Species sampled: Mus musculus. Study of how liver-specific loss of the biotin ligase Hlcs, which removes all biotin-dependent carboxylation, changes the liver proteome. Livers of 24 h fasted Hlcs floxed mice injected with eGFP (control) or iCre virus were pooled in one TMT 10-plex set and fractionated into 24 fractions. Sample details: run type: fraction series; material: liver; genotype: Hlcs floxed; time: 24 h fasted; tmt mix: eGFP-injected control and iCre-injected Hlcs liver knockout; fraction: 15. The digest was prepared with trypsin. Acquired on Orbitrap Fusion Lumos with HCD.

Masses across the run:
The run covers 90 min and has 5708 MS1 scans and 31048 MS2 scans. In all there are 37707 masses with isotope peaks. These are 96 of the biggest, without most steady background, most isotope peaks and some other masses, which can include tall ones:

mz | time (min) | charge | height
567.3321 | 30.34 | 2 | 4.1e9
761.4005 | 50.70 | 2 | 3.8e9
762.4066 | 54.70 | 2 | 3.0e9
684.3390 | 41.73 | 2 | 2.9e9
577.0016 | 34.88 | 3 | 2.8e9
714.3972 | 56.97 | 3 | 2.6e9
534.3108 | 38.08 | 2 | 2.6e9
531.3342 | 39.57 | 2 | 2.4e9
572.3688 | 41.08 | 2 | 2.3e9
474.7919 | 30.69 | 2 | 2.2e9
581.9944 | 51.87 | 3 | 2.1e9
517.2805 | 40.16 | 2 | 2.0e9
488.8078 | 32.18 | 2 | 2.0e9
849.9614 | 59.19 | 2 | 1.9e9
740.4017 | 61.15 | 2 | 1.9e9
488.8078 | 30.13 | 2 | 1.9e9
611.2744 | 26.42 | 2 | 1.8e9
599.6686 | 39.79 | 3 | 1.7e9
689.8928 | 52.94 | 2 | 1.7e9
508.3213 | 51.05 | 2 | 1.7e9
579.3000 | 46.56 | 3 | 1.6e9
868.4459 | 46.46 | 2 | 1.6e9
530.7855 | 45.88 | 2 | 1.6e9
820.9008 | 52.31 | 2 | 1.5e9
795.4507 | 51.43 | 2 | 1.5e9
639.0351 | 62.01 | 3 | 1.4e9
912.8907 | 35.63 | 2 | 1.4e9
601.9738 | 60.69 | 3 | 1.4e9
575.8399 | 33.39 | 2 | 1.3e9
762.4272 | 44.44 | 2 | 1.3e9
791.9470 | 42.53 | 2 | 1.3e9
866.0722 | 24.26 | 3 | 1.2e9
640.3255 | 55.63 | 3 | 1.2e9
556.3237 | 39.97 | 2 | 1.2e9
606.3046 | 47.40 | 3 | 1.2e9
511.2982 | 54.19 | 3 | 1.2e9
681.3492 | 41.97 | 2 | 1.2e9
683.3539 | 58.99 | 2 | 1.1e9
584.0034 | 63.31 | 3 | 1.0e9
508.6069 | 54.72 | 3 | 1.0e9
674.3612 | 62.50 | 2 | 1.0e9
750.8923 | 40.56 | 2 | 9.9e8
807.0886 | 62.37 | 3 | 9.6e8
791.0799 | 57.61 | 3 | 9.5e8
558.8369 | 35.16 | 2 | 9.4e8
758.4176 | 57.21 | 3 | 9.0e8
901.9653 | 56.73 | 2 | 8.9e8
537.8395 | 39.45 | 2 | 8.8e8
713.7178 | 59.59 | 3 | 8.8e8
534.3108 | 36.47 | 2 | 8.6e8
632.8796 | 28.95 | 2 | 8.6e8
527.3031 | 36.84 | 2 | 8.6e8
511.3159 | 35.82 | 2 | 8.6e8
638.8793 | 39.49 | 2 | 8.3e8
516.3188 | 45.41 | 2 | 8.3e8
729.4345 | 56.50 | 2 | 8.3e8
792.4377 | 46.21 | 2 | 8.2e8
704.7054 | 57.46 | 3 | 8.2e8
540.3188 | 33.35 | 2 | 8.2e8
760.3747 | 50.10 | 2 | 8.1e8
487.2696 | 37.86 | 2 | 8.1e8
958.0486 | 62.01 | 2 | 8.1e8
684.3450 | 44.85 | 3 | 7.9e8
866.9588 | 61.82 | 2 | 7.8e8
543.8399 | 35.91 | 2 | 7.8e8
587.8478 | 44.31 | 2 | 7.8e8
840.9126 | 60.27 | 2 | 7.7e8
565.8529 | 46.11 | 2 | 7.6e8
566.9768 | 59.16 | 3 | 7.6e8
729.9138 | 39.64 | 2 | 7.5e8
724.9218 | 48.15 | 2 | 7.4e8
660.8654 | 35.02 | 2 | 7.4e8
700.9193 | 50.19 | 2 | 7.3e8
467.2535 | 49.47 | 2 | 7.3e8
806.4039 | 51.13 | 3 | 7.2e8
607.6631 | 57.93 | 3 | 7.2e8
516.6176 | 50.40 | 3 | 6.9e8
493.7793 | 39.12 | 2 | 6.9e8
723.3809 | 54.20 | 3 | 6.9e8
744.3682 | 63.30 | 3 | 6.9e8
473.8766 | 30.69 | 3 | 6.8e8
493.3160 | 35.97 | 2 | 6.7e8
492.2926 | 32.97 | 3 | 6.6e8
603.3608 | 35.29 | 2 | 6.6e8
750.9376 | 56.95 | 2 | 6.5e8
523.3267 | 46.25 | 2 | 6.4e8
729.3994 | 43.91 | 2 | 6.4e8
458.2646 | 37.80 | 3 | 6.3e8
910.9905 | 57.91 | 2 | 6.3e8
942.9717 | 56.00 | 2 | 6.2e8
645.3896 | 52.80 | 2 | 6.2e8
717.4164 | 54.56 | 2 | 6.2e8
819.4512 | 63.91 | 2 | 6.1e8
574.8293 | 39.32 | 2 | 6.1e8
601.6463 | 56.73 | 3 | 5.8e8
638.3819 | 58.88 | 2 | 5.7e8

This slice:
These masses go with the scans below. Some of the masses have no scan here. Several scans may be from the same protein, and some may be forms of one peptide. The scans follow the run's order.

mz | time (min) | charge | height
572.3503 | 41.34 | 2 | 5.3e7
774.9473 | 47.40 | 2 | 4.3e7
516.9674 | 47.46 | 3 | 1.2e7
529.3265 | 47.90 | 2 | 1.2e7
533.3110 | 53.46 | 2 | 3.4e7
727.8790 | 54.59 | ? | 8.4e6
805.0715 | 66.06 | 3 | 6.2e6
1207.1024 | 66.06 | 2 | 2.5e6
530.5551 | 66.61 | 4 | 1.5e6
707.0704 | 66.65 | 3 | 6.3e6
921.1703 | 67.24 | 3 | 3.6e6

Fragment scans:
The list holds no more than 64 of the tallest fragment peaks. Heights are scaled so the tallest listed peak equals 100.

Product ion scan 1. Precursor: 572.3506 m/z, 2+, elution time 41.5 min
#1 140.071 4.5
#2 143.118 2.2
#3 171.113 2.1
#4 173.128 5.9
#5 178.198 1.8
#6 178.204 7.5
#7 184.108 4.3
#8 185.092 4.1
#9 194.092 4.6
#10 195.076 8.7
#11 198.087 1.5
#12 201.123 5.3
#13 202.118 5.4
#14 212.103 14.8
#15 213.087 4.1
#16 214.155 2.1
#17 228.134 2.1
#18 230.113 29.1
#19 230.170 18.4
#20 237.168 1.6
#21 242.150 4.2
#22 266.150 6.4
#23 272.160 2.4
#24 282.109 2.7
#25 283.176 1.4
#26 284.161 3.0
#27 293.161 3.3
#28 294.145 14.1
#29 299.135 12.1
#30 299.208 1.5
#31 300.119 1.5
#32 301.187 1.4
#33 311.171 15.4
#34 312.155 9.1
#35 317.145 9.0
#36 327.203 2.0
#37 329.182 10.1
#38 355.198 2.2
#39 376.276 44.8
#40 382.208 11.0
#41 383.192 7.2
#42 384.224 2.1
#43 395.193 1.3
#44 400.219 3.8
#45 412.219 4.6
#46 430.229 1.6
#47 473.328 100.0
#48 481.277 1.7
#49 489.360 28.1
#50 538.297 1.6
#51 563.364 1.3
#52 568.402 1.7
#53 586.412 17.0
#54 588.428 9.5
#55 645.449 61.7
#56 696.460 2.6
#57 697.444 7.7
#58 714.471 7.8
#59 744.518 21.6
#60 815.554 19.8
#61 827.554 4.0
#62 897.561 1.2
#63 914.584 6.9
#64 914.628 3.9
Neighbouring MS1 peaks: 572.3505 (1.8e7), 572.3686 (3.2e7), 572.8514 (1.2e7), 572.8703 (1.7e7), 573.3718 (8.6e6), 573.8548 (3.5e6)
First choice: TQSLQLPK[TMT6plex]
Certainty: 99%
Peak labels:
* 376.276 = y1
* 473.328 = y2
* 586.412 = y3
* 714.471 = y4
* 827.554 = y5
* 914.584 = y6
* 230.113 = b2
* 317.145 = b3
* 430.229 = b4
* 568.402 = y3-H2O
* 696.460 = y4-H2O
* 697.444 = y4-NH3
* 897.561 = y6-NH3
* 212.103 = b2-H2O
* 213.087 = b2-NH3
* 299.135 = b3-H2O
* 300.119 = b3-NH3
* 412.219 = b4-H2O
* 202.118 = a2
* 173.128 = int SL-CO
* 201.123 = int SL
* 214.155 = int LQ-CO
* 242.150 = int LQ
* 311.171 = int QSL-H2O
* 329.182 = int QSL
* 230.170 = tag ion

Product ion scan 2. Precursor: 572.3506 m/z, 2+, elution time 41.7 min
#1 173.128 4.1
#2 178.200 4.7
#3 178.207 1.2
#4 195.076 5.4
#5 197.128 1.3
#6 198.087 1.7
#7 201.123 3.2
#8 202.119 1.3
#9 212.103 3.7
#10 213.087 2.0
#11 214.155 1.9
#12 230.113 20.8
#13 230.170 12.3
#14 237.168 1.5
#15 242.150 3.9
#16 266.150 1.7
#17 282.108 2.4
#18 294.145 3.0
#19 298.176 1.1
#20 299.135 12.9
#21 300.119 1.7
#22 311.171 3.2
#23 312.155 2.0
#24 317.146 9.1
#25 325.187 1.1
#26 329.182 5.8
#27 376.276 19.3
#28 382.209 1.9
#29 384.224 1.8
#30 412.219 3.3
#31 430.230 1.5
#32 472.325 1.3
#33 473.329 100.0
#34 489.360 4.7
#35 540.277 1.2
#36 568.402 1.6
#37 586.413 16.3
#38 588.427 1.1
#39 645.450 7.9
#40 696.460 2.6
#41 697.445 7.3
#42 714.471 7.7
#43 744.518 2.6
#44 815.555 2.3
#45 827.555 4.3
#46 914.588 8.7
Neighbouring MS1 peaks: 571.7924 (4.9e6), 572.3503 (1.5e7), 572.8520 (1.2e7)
The same precursor as scan 1 and at about the same time. The peaks in common include that scan's b3, b4, y1, y2, y3, y4, y5 and y6.
First choice: TQSLQLPK[TMT6plex]
Certainty: 99%
Peak labels:
* 376.276 = y1
* 473.329 = y2
* 586.413 = y3
* 714.471 = y4
* 827.555 = y5
* 914.588 = y6
* 230.113 = b2
* 317.146 = b3
* 430.230 = b4
* 568.402 = y3-H2O
* 696.460 = y4-H2O
* 697.445 = y4-NH3
* 212.103 = b2-H2O
* 213.087 = b2-NH3
* 299.135 = b3-H2O
* 300.119 = b3-NH3
* 412.219 = b4-H2O
* 540.277 = b5-H2O
* 202.119 = a2
* 173.128 = int SL-CO
* 201.123 = int SL
* 214.155 = int LQ-CO
* 242.150 = int LQ
* 311.171 = int QSL-H2O
* 329.182 = int QSL
* 230.170 = tag ion

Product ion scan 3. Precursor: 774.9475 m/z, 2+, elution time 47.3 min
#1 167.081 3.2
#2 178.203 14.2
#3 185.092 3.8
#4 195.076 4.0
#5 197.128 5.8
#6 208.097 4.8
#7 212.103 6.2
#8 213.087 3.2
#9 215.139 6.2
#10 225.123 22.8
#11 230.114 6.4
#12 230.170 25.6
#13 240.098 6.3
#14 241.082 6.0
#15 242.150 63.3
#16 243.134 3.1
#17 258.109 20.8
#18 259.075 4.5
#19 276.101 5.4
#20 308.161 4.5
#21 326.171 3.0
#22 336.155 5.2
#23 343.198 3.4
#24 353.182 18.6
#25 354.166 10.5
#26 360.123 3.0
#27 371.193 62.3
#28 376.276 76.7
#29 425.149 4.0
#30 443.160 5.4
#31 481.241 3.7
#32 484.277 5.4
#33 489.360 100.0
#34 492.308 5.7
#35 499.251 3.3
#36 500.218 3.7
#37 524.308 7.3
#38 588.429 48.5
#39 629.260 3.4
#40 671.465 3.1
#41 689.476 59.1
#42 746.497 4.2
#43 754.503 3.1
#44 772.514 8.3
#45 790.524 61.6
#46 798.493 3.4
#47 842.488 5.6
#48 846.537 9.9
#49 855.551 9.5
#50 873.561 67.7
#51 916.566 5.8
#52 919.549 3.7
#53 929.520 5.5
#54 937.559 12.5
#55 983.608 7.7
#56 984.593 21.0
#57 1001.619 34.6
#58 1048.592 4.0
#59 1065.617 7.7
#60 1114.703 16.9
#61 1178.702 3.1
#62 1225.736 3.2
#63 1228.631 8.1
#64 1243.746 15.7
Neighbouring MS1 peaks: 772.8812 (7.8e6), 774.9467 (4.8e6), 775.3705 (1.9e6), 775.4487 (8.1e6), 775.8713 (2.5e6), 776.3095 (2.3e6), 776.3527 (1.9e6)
First choice: IQELQM[Oxidation]TTVLK[TMT6plex]
Certainty: 99%
Peak labels:
* 376.276 = y1
* 489.360 = y2
* 588.429 = y3
* 689.476 = y4
* 790.524 = y5
* 937.559 = y6
* 1065.617 = y7
* 1178.702 = y8
* 242.150 = b2
* 371.193 = b3
* 484.277 = b4
* 671.465 = y4-H2O
* 772.514 = y5-H2O
* 873.561 = y6-CH4SO
* 919.549 = y6-H2O
* 1001.619 = y7-CH4SO
* 1048.592 = y7-NH3
* 524.308 = y7-H2O^2+
* 1114.703 = y8-CH4SO
* 1243.746 = y9-CH4SO
* 225.123 = b2-NH3
* 353.182 = b3-H2O
* 354.166 = b3-NH3
* 343.198 = a3
* 215.139 = int EL-CO
* 230.114 = int QE-CO
* 240.098 = int QE-H2O
* 243.134 = int EL
* 258.109 = int QE
* 276.101 = int QM[Oxidation]
* 499.251 = int QELQ
* 230.170 = tag ion

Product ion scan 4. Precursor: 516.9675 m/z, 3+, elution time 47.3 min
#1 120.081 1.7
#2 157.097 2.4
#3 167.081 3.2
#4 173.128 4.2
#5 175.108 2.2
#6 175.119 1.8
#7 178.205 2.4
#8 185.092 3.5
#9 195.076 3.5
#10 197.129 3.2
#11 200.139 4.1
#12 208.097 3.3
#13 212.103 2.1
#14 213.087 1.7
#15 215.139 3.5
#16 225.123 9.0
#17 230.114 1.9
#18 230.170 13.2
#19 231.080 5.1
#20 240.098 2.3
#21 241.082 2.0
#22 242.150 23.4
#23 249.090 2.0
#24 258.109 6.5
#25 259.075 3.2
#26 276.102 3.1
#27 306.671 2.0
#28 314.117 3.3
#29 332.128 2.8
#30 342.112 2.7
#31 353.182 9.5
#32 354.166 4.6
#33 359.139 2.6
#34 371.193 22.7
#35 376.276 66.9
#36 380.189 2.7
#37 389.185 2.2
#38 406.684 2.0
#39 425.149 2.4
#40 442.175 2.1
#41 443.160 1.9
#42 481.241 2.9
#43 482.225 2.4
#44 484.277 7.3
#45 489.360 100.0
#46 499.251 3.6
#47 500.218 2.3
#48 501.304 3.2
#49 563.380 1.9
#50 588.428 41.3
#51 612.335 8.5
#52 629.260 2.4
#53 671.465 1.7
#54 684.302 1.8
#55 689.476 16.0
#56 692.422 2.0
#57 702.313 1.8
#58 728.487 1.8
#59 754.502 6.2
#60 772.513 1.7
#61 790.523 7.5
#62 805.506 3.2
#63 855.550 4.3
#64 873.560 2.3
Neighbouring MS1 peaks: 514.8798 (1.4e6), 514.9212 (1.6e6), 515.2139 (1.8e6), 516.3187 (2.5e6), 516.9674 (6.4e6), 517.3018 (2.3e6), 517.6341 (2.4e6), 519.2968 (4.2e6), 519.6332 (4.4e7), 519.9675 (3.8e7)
The same neutral mass as scan 3, at another charge and at about the same time. The peaks in common include scan 3's b2, b3, b4, y1, y2, y3, y4 and y5.
First choice: IQELQM[Oxidation]TTVLK[TMT6plex]
Certainty: 99%
Peak labels:
* 376.276 = y1
* 489.360 = y2
* 588.428 = y3
* 689.476 = y4
* 790.523 = y5
* 242.150 = b2
* 371.193 = b3
* 484.277 = b4
* 612.335 = b5
* 671.465 = y4-H2O
* 772.513 = y5-H2O
* 873.560 = y6-CH4SO
* 225.123 = b2-NH3
* 353.182 = b3-H2O
* 354.166 = b3-NH3
* 230.114 = int QE-CO
* 231.080 = int M[Oxidation]T-H2O
* 240.098 = int QE-H2O
* 249.090 = int M[Oxidation]T
* 258.109 = int QE
* 276.102 = int QM[Oxidation]
* 389.185 = int LQM[Oxidation]
* 499.251 = int QELQ
* 230.170 = tag ion

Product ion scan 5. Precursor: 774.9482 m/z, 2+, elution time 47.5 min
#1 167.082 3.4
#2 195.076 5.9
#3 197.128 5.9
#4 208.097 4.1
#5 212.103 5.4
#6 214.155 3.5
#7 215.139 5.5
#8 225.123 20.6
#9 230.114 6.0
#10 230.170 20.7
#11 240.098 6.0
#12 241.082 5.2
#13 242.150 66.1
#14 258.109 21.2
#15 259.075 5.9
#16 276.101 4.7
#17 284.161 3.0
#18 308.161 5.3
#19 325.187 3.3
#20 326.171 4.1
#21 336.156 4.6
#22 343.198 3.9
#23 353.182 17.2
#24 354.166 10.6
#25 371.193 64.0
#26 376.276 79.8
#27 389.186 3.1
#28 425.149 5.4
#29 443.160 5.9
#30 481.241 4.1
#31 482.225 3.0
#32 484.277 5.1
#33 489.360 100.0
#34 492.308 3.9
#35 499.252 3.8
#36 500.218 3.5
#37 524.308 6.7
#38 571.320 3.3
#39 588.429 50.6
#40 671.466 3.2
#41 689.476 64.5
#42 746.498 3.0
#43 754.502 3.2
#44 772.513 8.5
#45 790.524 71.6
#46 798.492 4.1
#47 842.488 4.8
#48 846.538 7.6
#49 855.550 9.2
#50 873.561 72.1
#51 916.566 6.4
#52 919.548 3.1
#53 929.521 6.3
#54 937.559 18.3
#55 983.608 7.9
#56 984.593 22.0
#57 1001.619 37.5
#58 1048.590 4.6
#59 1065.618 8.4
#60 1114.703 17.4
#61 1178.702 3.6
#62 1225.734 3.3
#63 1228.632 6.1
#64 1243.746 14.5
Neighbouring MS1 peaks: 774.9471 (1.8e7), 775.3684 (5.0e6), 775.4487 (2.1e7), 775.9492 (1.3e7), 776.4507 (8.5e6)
The same neutral mass as scan 4, at another charge and at about the same time. Shared peaks include scan 4's b2, b3, b4, y1, y2, y3, y4 and y5.
First choice: IQELQM[Oxidation]TTVLK[TMT6plex]
Certainty: 99%
Peak labels:
* 376.276 = y1
* 489.360 = y2
* 588.429 = y3
* 689.476 = y4
* 790.524 = y5
* 937.559 = y6
* 1065.618 = y7
* 1178.702 = y8
* 242.150 = b2
* 371.193 = b3
* 484.277 = b4
* 671.466 = y4-H2O
* 772.513 = y5-H2O
* 873.561 = y6-CH4SO
* 919.548 = y6-H2O
* 1001.619 = y7-CH4SO
* 1048.590 = y7-NH3
* 524.308 = y7-H2O^2+
* 1114.703 = y8-CH4SO
* 1243.746 = y9-CH4SO
* 225.123 = b2-NH3
* 353.182 = b3-H2O
* 354.166 = b3-NH3
* 214.155 = a2
* 343.198 = a3
* 230.114 = int QE-CO
* 240.098 = int QE-H2O
* 258.109 = int QE
* 276.101 = int QM[Oxidation]
* 389.186 = int LQM[Oxidation]
* 499.252 = int QELQ
* 230.170 = tag ion

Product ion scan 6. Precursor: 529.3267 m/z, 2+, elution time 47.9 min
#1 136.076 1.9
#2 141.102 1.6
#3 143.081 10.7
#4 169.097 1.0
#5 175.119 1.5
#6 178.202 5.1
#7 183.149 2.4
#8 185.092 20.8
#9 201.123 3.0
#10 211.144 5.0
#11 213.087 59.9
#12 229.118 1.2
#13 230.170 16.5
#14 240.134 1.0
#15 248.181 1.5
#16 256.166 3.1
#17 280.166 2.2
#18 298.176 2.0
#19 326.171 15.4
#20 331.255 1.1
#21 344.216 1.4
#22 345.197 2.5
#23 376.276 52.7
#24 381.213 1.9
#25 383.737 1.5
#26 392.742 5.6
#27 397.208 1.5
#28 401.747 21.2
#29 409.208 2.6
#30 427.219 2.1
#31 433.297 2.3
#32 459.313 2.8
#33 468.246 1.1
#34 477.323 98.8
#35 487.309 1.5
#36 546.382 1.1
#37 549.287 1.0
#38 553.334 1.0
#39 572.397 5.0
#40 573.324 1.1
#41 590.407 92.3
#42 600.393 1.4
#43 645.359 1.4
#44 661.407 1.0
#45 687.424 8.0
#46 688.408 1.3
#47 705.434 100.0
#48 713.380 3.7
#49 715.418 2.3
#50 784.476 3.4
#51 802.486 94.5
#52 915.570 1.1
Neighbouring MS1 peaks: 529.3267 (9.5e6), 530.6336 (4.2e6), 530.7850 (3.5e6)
First choice: AALPDLTK[TMT6plex]
Certainty: 99%
Peak labels:
* 376.276 = y1
* 477.323 = y2
* 590.407 = y3
* 705.434 = y4
* 802.486 = y5
* 401.747 = y5^2+
* 915.570 = y6
* 143.081 = b2
* 256.166 = b3
* 468.246 = b5
* 459.313 = y2-H2O
* 572.397 = y3-H2O
* 687.424 = y4-H2O
* 688.408 = y4-NH3
* 344.216 = y4-H2O^2+
* 784.476 = y5-H2O
* 392.742 = y5-H2O^2+
* 183.149 = int LP-CO
* 185.092 = int PD-CO
* 201.123 = int DL-CO
* 211.144 = int LP
* 213.087 = int PD
* 229.118 = int DL
* 326.171 = int LPD
* 397.208 = int ALPD
* 427.219 = int PDLT
* 230.170 = tag ion

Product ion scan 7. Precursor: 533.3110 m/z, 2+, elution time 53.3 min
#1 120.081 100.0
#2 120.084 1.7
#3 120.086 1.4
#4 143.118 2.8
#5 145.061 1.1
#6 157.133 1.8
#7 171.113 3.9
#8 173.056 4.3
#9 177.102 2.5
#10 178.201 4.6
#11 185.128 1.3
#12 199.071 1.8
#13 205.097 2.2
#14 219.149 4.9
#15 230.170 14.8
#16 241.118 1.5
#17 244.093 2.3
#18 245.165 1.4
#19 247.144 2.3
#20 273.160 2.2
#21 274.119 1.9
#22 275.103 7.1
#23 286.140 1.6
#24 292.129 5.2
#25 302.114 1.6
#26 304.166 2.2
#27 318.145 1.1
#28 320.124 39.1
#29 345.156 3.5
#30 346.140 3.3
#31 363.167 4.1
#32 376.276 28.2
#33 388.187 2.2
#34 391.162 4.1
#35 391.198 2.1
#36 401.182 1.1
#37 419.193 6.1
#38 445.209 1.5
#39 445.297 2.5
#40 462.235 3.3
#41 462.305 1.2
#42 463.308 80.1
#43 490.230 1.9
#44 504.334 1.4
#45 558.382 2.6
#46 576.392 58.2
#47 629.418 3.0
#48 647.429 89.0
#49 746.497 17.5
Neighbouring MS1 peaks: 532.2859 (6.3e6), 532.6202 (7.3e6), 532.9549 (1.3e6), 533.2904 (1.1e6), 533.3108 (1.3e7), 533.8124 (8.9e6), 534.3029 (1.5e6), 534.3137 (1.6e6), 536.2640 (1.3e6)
First choice: DGFVALSK[TMT6plex]
Certainty: 99%
Peak labels:
* 376.276 = y1
* 463.308 = y2
* 576.392 = y3
* 647.429 = y4
* 746.497 = y5
* 173.056 = b2
* 320.124 = b3
* 419.193 = b4
* 490.230 = b5
* 445.297 = y2-H2O
* 558.382 = y3-H2O
* 629.418 = y4-H2O
* 302.114 = b3-H2O
* 401.182 = b4-H2O
* 145.061 = a2
* 292.129 = a3
* 391.198 = a4
* 462.235 = a5
* 143.118 = int VA-CO
* 157.133 = int AL-CO
* 171.113 = int VA
* 177.102 = int GF-CO
* 185.128 = int AL
* 205.097 = int GF
* 219.149 = int FV-CO
* 247.144 = int FV
* 304.166 = int GFV
* 120.081 = imm. F
* 230.170 = tag ion

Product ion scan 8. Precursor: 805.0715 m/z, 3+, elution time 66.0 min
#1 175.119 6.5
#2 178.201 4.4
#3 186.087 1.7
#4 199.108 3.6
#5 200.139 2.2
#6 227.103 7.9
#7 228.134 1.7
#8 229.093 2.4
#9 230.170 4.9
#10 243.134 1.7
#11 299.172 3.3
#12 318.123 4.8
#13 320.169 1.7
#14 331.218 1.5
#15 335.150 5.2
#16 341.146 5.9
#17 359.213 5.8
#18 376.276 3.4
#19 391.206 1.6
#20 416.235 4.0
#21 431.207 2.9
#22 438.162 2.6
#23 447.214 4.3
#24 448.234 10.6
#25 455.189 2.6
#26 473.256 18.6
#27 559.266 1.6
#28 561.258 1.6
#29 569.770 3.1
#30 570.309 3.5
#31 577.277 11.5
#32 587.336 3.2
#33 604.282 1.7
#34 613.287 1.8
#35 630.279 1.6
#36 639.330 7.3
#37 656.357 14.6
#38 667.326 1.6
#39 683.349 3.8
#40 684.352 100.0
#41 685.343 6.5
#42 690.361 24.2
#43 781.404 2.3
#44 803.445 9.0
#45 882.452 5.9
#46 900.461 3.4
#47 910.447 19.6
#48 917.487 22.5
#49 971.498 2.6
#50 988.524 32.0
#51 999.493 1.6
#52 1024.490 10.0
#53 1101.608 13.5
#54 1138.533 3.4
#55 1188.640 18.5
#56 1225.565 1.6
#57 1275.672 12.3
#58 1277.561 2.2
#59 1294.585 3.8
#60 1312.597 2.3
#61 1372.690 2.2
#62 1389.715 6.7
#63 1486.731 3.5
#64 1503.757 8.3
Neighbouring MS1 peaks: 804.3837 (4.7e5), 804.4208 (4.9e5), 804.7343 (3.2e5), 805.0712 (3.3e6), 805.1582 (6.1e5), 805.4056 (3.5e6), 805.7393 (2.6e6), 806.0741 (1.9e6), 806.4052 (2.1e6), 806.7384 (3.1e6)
First choice: [TMT6plex]-EGGPNPENNSSLANILELC[Carbamidomethyl]R
Certainty: 99%
Peak labels:
* 175.119 = y1
* 335.150 = y2
* 448.234 = y3
* 577.277 = y4
* 690.361 = y5
* 803.445 = y6
* 917.487 = y7
* 988.524 = y8
* 1101.608 = y9
* 1188.640 = y10
* 1275.672 = y11
* 1389.715 = y12
* 1503.757 = y13
* 999.493 = y18^2+
* 359.213 = b1
* 416.235 = b2
* 473.256 = b3
* 570.309 = b4
* 684.352 = b5
* 781.404 = b6
* 910.447 = b7
* 1024.490 = b8
* 1138.533 = b9
* 1225.565 = b10
* 1312.597 = b11
* 318.123 = y2-NH3
* 431.207 = y3-NH3
* 559.266 = y4-H2O
* 900.461 = y7-NH3
* 971.498 = y8-NH3
* 1372.690 = y12-NH3
* 1486.731 = y13-NH3
* 667.326 = b5-NH3
* 1294.585 = b11-H2O
* 331.218 = a1
* 656.357 = a5
* 882.452 = a7
* 186.087 = int AN
* 199.108 = int PE-CO
* 200.139 = int NI-CO
* 227.103 = int PE
* 228.134 = int NI
* 229.093 = int NN
* 243.134 = int LE
* 299.172 = int LAN
* 341.146 = int NPE
* 455.189 = int NPEN
* 230.170 = tag ion

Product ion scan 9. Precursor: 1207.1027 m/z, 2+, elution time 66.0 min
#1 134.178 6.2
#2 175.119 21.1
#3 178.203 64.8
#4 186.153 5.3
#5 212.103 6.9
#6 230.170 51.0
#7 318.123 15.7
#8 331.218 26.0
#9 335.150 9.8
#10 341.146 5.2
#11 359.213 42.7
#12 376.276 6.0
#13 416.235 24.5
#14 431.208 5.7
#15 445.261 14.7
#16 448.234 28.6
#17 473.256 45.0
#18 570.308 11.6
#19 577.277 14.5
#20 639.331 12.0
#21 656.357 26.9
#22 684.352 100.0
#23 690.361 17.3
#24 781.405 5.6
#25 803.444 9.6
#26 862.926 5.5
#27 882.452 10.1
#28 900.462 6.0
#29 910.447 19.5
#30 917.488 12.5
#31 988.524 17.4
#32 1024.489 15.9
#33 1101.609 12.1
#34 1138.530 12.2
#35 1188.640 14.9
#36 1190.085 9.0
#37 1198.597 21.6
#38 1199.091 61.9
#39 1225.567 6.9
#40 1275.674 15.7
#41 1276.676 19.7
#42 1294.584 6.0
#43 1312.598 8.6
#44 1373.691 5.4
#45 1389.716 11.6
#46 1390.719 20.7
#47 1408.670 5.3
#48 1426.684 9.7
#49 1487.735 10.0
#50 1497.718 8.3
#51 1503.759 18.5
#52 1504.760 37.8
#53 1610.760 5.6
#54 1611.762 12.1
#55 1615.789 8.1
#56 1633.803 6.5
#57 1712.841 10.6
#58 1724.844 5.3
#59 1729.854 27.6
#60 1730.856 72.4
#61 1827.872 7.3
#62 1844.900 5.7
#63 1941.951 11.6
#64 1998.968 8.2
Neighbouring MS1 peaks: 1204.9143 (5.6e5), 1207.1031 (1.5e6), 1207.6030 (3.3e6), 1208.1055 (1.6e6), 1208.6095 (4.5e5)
Same neutral mass as scan 8, in a different charge state and at about the same time. Recurring here: scan 8's y6, y7, y8, y9, y10, y11, y12 and y13.
First choice: [TMT6plex]-EGGPNPENNSSLANILELC[Carbamidomethyl]R
Certainty: 99%
Peak labels:
* 175.119 = y1
* 335.150 = y2
* 448.234 = y3
* 577.277 = y4
* 690.361 = y5
* 803.444 = y6
* 917.488 = y7
* 988.524 = y8
* 1101.609 = y9
* 1188.640 = y10
* 1275.674 = y11
* 1389.716 = y12
* 1503.759 = y13
* 1729.854 = y15
* 359.213 = b1
* 416.235 = b2
* 473.256 = b3
* 570.308 = b4
* 684.352 = b5
* 781.405 = b6
* 910.447 = b7
* 1024.489 = b8
* 1138.530 = b9
* 1225.567 = b10
* 1312.598 = b11
* 1610.760 = b14
* 318.123 = y2-NH3
* 431.208 = y3-NH3
* 900.462 = y7-NH3
* 1615.789 = y14-NH3
* 1712.841 = y15-NH3
* 1294.584 = b11-H2O
* 331.218 = a1
* 445.261 = a3
* 656.357 = a5
* 882.452 = a7
* 1198.597 = precursor-NH3^2+
* 212.103 = int PN
* 341.146 = int NPE
* 230.170 = tag ion
* 1276.676 = y11 M+1

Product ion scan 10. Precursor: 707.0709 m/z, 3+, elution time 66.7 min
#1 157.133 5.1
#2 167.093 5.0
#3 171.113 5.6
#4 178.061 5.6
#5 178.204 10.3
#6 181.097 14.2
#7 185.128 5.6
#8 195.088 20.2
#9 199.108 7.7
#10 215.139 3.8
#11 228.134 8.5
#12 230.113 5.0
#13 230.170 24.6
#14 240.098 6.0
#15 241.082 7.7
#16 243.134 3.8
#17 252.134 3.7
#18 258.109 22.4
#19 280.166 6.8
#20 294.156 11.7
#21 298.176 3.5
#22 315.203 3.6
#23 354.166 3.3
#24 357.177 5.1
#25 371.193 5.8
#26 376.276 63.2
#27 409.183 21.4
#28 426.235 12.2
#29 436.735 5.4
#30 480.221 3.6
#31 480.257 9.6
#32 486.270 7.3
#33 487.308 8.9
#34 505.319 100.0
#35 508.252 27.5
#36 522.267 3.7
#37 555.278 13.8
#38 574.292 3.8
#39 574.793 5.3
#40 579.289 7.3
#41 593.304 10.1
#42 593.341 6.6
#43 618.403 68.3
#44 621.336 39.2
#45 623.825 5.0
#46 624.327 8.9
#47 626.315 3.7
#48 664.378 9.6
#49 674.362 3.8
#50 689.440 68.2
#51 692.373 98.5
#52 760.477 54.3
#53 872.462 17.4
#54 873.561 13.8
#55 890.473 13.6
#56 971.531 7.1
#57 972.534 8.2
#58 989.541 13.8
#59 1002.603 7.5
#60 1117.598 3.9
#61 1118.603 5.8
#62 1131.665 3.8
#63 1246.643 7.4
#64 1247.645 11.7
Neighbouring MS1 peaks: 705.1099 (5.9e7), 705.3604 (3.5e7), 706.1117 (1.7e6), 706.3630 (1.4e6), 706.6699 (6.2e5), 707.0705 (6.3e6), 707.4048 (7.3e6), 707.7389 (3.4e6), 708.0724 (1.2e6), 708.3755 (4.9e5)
First choice: GHVDVLAPTVQELAALEK[TMT6plex]
Certainty: 99%
Peak labels:
* 376.276 = y1
* 505.319 = y2
* 618.403 = y3
* 689.440 = y4
* 760.477 = y5
* 873.561 = y6
* 1002.603 = y7
* 195.088 = b2
* 294.156 = b3
* 409.183 = b4
* 508.252 = b5
* 621.336 = b6
* 692.373 = b7
* 890.473 = b9
* 989.541 = b10
* 1117.598 = b11
* 1246.643 = b12
* 623.825 = b12^2+
* 872.462 = b17^2+
* 487.308 = y2-H2O
* 674.362 = b7-H2O
* 436.735 = b9-H2O^2+
* 971.531 = b10-H2O
* 486.270 = b10-H2O^2+
* 167.093 = a2
* 480.257 = a5
* 593.341 = a6
* 664.378 = a7
* 157.133 = int LA-CO
* 171.113 = int PT-CO
* 181.097 = int PT-H2O
* 185.128 = int LA
* 199.108 = int PT
* 215.139 = int EL-CO
* 228.134 = int VQ
* 230.113 = int QE-CO
* 240.098 = int QE-H2O
* 243.134 = int EL
* 258.109 = int QE
* 280.166 = int PTV-H2O
* 298.176 = int PTV
* 357.177 = int VQE
* 371.193 = int QEL
* 426.235 = int PTVQ
* 555.278 = int PTVQE
* 230.170 = tag ion
* 972.534 = b10-H2O M+1

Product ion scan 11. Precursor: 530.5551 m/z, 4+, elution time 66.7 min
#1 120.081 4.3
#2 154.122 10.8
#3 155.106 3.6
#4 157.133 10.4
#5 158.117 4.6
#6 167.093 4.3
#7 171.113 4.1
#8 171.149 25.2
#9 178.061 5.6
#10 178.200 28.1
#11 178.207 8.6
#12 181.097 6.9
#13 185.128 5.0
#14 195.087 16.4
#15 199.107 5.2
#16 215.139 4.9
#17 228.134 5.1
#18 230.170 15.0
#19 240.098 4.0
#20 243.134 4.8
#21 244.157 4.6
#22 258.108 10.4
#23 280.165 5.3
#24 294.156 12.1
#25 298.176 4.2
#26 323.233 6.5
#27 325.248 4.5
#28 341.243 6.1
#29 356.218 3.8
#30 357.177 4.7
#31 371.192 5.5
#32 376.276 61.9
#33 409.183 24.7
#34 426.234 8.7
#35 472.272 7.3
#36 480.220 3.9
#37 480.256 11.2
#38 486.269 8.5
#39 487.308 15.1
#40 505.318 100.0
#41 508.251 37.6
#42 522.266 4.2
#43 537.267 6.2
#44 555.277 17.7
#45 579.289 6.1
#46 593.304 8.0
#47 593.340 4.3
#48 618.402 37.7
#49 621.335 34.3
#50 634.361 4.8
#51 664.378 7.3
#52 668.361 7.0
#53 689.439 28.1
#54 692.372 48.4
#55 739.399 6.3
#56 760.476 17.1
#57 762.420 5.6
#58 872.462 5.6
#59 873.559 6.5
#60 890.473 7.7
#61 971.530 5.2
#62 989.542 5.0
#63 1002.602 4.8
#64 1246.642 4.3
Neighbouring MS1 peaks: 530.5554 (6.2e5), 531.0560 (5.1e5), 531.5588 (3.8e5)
The same neutral mass as scan 10, at another charge and at about the same time. Shared peaks include that scan's b17^2+, y1, y2, y3, y4, y5, y6 and y7.
First choice: GHVDVLAPTVQELAALEK[TMT6plex]
Certainty: 99%
Peak labels:
* 376.276 = y1
* 505.318 = y2
* 618.402 = y3
* 689.439 = y4
* 760.476 = y5
* 873.559 = y6
* 1002.602 = y7
* 195.087 = b2
* 294.156 = b3
* 409.183 = b4
* 508.251 = b5
* 621.335 = b6
* 692.372 = b7
* 890.473 = b9
* 989.542 = b10
* 1246.642 = b12
* 872.462 = b17^2+
* 487.308 = y2-H2O
* 244.157 = y2-H2O^2+
* 971.530 = b10-H2O
* 486.269 = b10-H2O^2+
* 167.093 = a2
* 480.256 = a5
* 593.340 = a6
* 664.378 = a7
* 157.133 = int LA-CO
* 171.113 = int PT-CO
* 181.097 = int PT-H2O
* 185.128 = int LA
* 199.107 = int PT
* 215.139 = int EL-CO
* 228.134 = int VQ
* 240.098 = int QE-H2O
* 243.134 = int EL
* 258.108 = int QE
* 280.165 = int PTV-H2O
* 298.176 = int PTV
* 357.177 = int VQE
* 371.192 = int QEL
* 426.234 = int PTVQ
* 555.277 = int PTVQE
* 668.361 = int PTVQEL
* 230.170 = tag ion

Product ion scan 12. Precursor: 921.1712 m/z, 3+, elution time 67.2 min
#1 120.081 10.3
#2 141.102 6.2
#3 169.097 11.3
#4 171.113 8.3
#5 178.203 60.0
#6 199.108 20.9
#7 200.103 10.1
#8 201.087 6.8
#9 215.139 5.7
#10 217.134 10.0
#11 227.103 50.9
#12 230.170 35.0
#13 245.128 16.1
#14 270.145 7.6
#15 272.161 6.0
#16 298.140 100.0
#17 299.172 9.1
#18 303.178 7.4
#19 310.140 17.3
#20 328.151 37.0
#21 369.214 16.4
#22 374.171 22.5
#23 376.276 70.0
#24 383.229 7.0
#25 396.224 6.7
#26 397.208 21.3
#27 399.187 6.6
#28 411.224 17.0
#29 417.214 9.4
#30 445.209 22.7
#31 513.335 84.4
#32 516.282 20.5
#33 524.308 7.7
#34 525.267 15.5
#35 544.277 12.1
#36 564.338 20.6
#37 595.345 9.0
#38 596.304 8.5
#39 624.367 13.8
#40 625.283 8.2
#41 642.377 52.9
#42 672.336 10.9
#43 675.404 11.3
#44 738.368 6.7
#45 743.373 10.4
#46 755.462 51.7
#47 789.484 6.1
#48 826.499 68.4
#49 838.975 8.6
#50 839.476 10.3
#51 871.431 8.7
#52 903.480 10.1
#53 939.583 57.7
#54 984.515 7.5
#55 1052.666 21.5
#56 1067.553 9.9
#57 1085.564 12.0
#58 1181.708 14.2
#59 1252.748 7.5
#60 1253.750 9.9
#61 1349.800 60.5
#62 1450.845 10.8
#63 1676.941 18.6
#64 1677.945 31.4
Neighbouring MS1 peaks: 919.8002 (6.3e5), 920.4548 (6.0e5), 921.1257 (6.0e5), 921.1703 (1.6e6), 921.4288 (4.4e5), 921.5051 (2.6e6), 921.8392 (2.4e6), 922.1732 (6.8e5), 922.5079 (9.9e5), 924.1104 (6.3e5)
First choice: FPEAVQAAGLTPETPAEILALEHK[TMT6plex]
Certainty: 99%
Peak labels:
* 376.276 = y1
* 513.335 = y2
* 642.377 = y3
* 755.462 = y4
* 826.499 = y5
* 939.583 = y6
* 1052.666 = y7
* 1181.708 = y8
* 1252.748 = y9
* 1349.800 = y10
* 675.404 = y10^2+
* 1450.845 = y11
* 1676.941 = y13
* 838.975 = y13^2+
* 245.128 = b2
* 374.171 = b3
* 445.209 = b4
* 544.277 = b5
* 672.336 = b6
* 743.373 = b7
* 871.431 = b9
* 984.515 = b10
* 1085.564 = b11
* 624.367 = y3-H2O
* 1067.553 = b11-H2O
* 217.134 = a2
* 417.214 = a4
* 516.282 = a5
* 141.102 = int PA-CO
* 169.097 = int PA
* 171.113 = int AV
* 199.108 = int TP
* 200.103 = int QA
* 201.087 = int EA
* 215.139 = int LT
* 227.103 = int PE
* 270.145 = int TPA
* 272.161 = int GLT
* 298.140 = int PEA
* 299.172 = int AVQ
* 310.140 = int TPE-H2O
* 328.151 = int TPE
* 369.214 = int GLTP
* 397.208 = int PEAV
* 399.187 = int ETPA
* 411.224 = int PAEI
* 524.308 = int PAEIL
* 525.267 = int PEAVQ
* 595.345 = int PAEILA
* 596.304 = int PEAVQA
* 625.283 = int PETPAE
* 120.081 = imm. F
* 230.170 = tag ion
* 839.476 = y13^2+ M+1
* 1253.750 = y9 M+1
* 1677.945 = y13 M+1

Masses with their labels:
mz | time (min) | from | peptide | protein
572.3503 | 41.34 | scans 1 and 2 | TQSLQLPK[TMT6plex] | Thnsl2
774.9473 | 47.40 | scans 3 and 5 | IQELQM[Oxidation]TTVLK[TMT6plex] | Thnsl2
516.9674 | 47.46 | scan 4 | IQELQM[Oxidation]TTVLK[TMT6plex] | Thnsl2
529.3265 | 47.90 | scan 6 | AALPDLTK[TMT6plex] | Dnajc3
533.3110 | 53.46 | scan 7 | DGFVALSK[TMT6plex] | Ddx1
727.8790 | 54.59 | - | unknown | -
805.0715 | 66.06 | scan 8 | [TMT6plex]-EGGPNPENNSSLANILELC[Carbamidomethyl]R | Taco1
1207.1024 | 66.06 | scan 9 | [TMT6plex]-EGGPNPENNSSLANILELC[Carbamidomethyl]R | Taco1
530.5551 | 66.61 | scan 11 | GHVDVLAPTVQELAALEK[TMT6plex] | Ddx1
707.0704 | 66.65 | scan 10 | GHVDVLAPTVQELAALEK[TMT6plex] | Ddx1
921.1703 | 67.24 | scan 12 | FPEAVQAAGLTPETPAEILALEHK[TMT6plex] | Thnsl2

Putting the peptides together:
- Scans 1, 2, 3, 4, 5 and 12: 3 peptides of Threonine synthase-like 2 (Thnsl2, Q80W22). These scans cover residues 173-183, 347-354 and 423-446 of its 483 residues.
- Scans 7, 10 and 11: 2 peptides of ATP-dependent RNA helicase DDX1 (Ddx1, Q91VR5). These scans cover residues 253-260 and 703-720 of its 740 residues.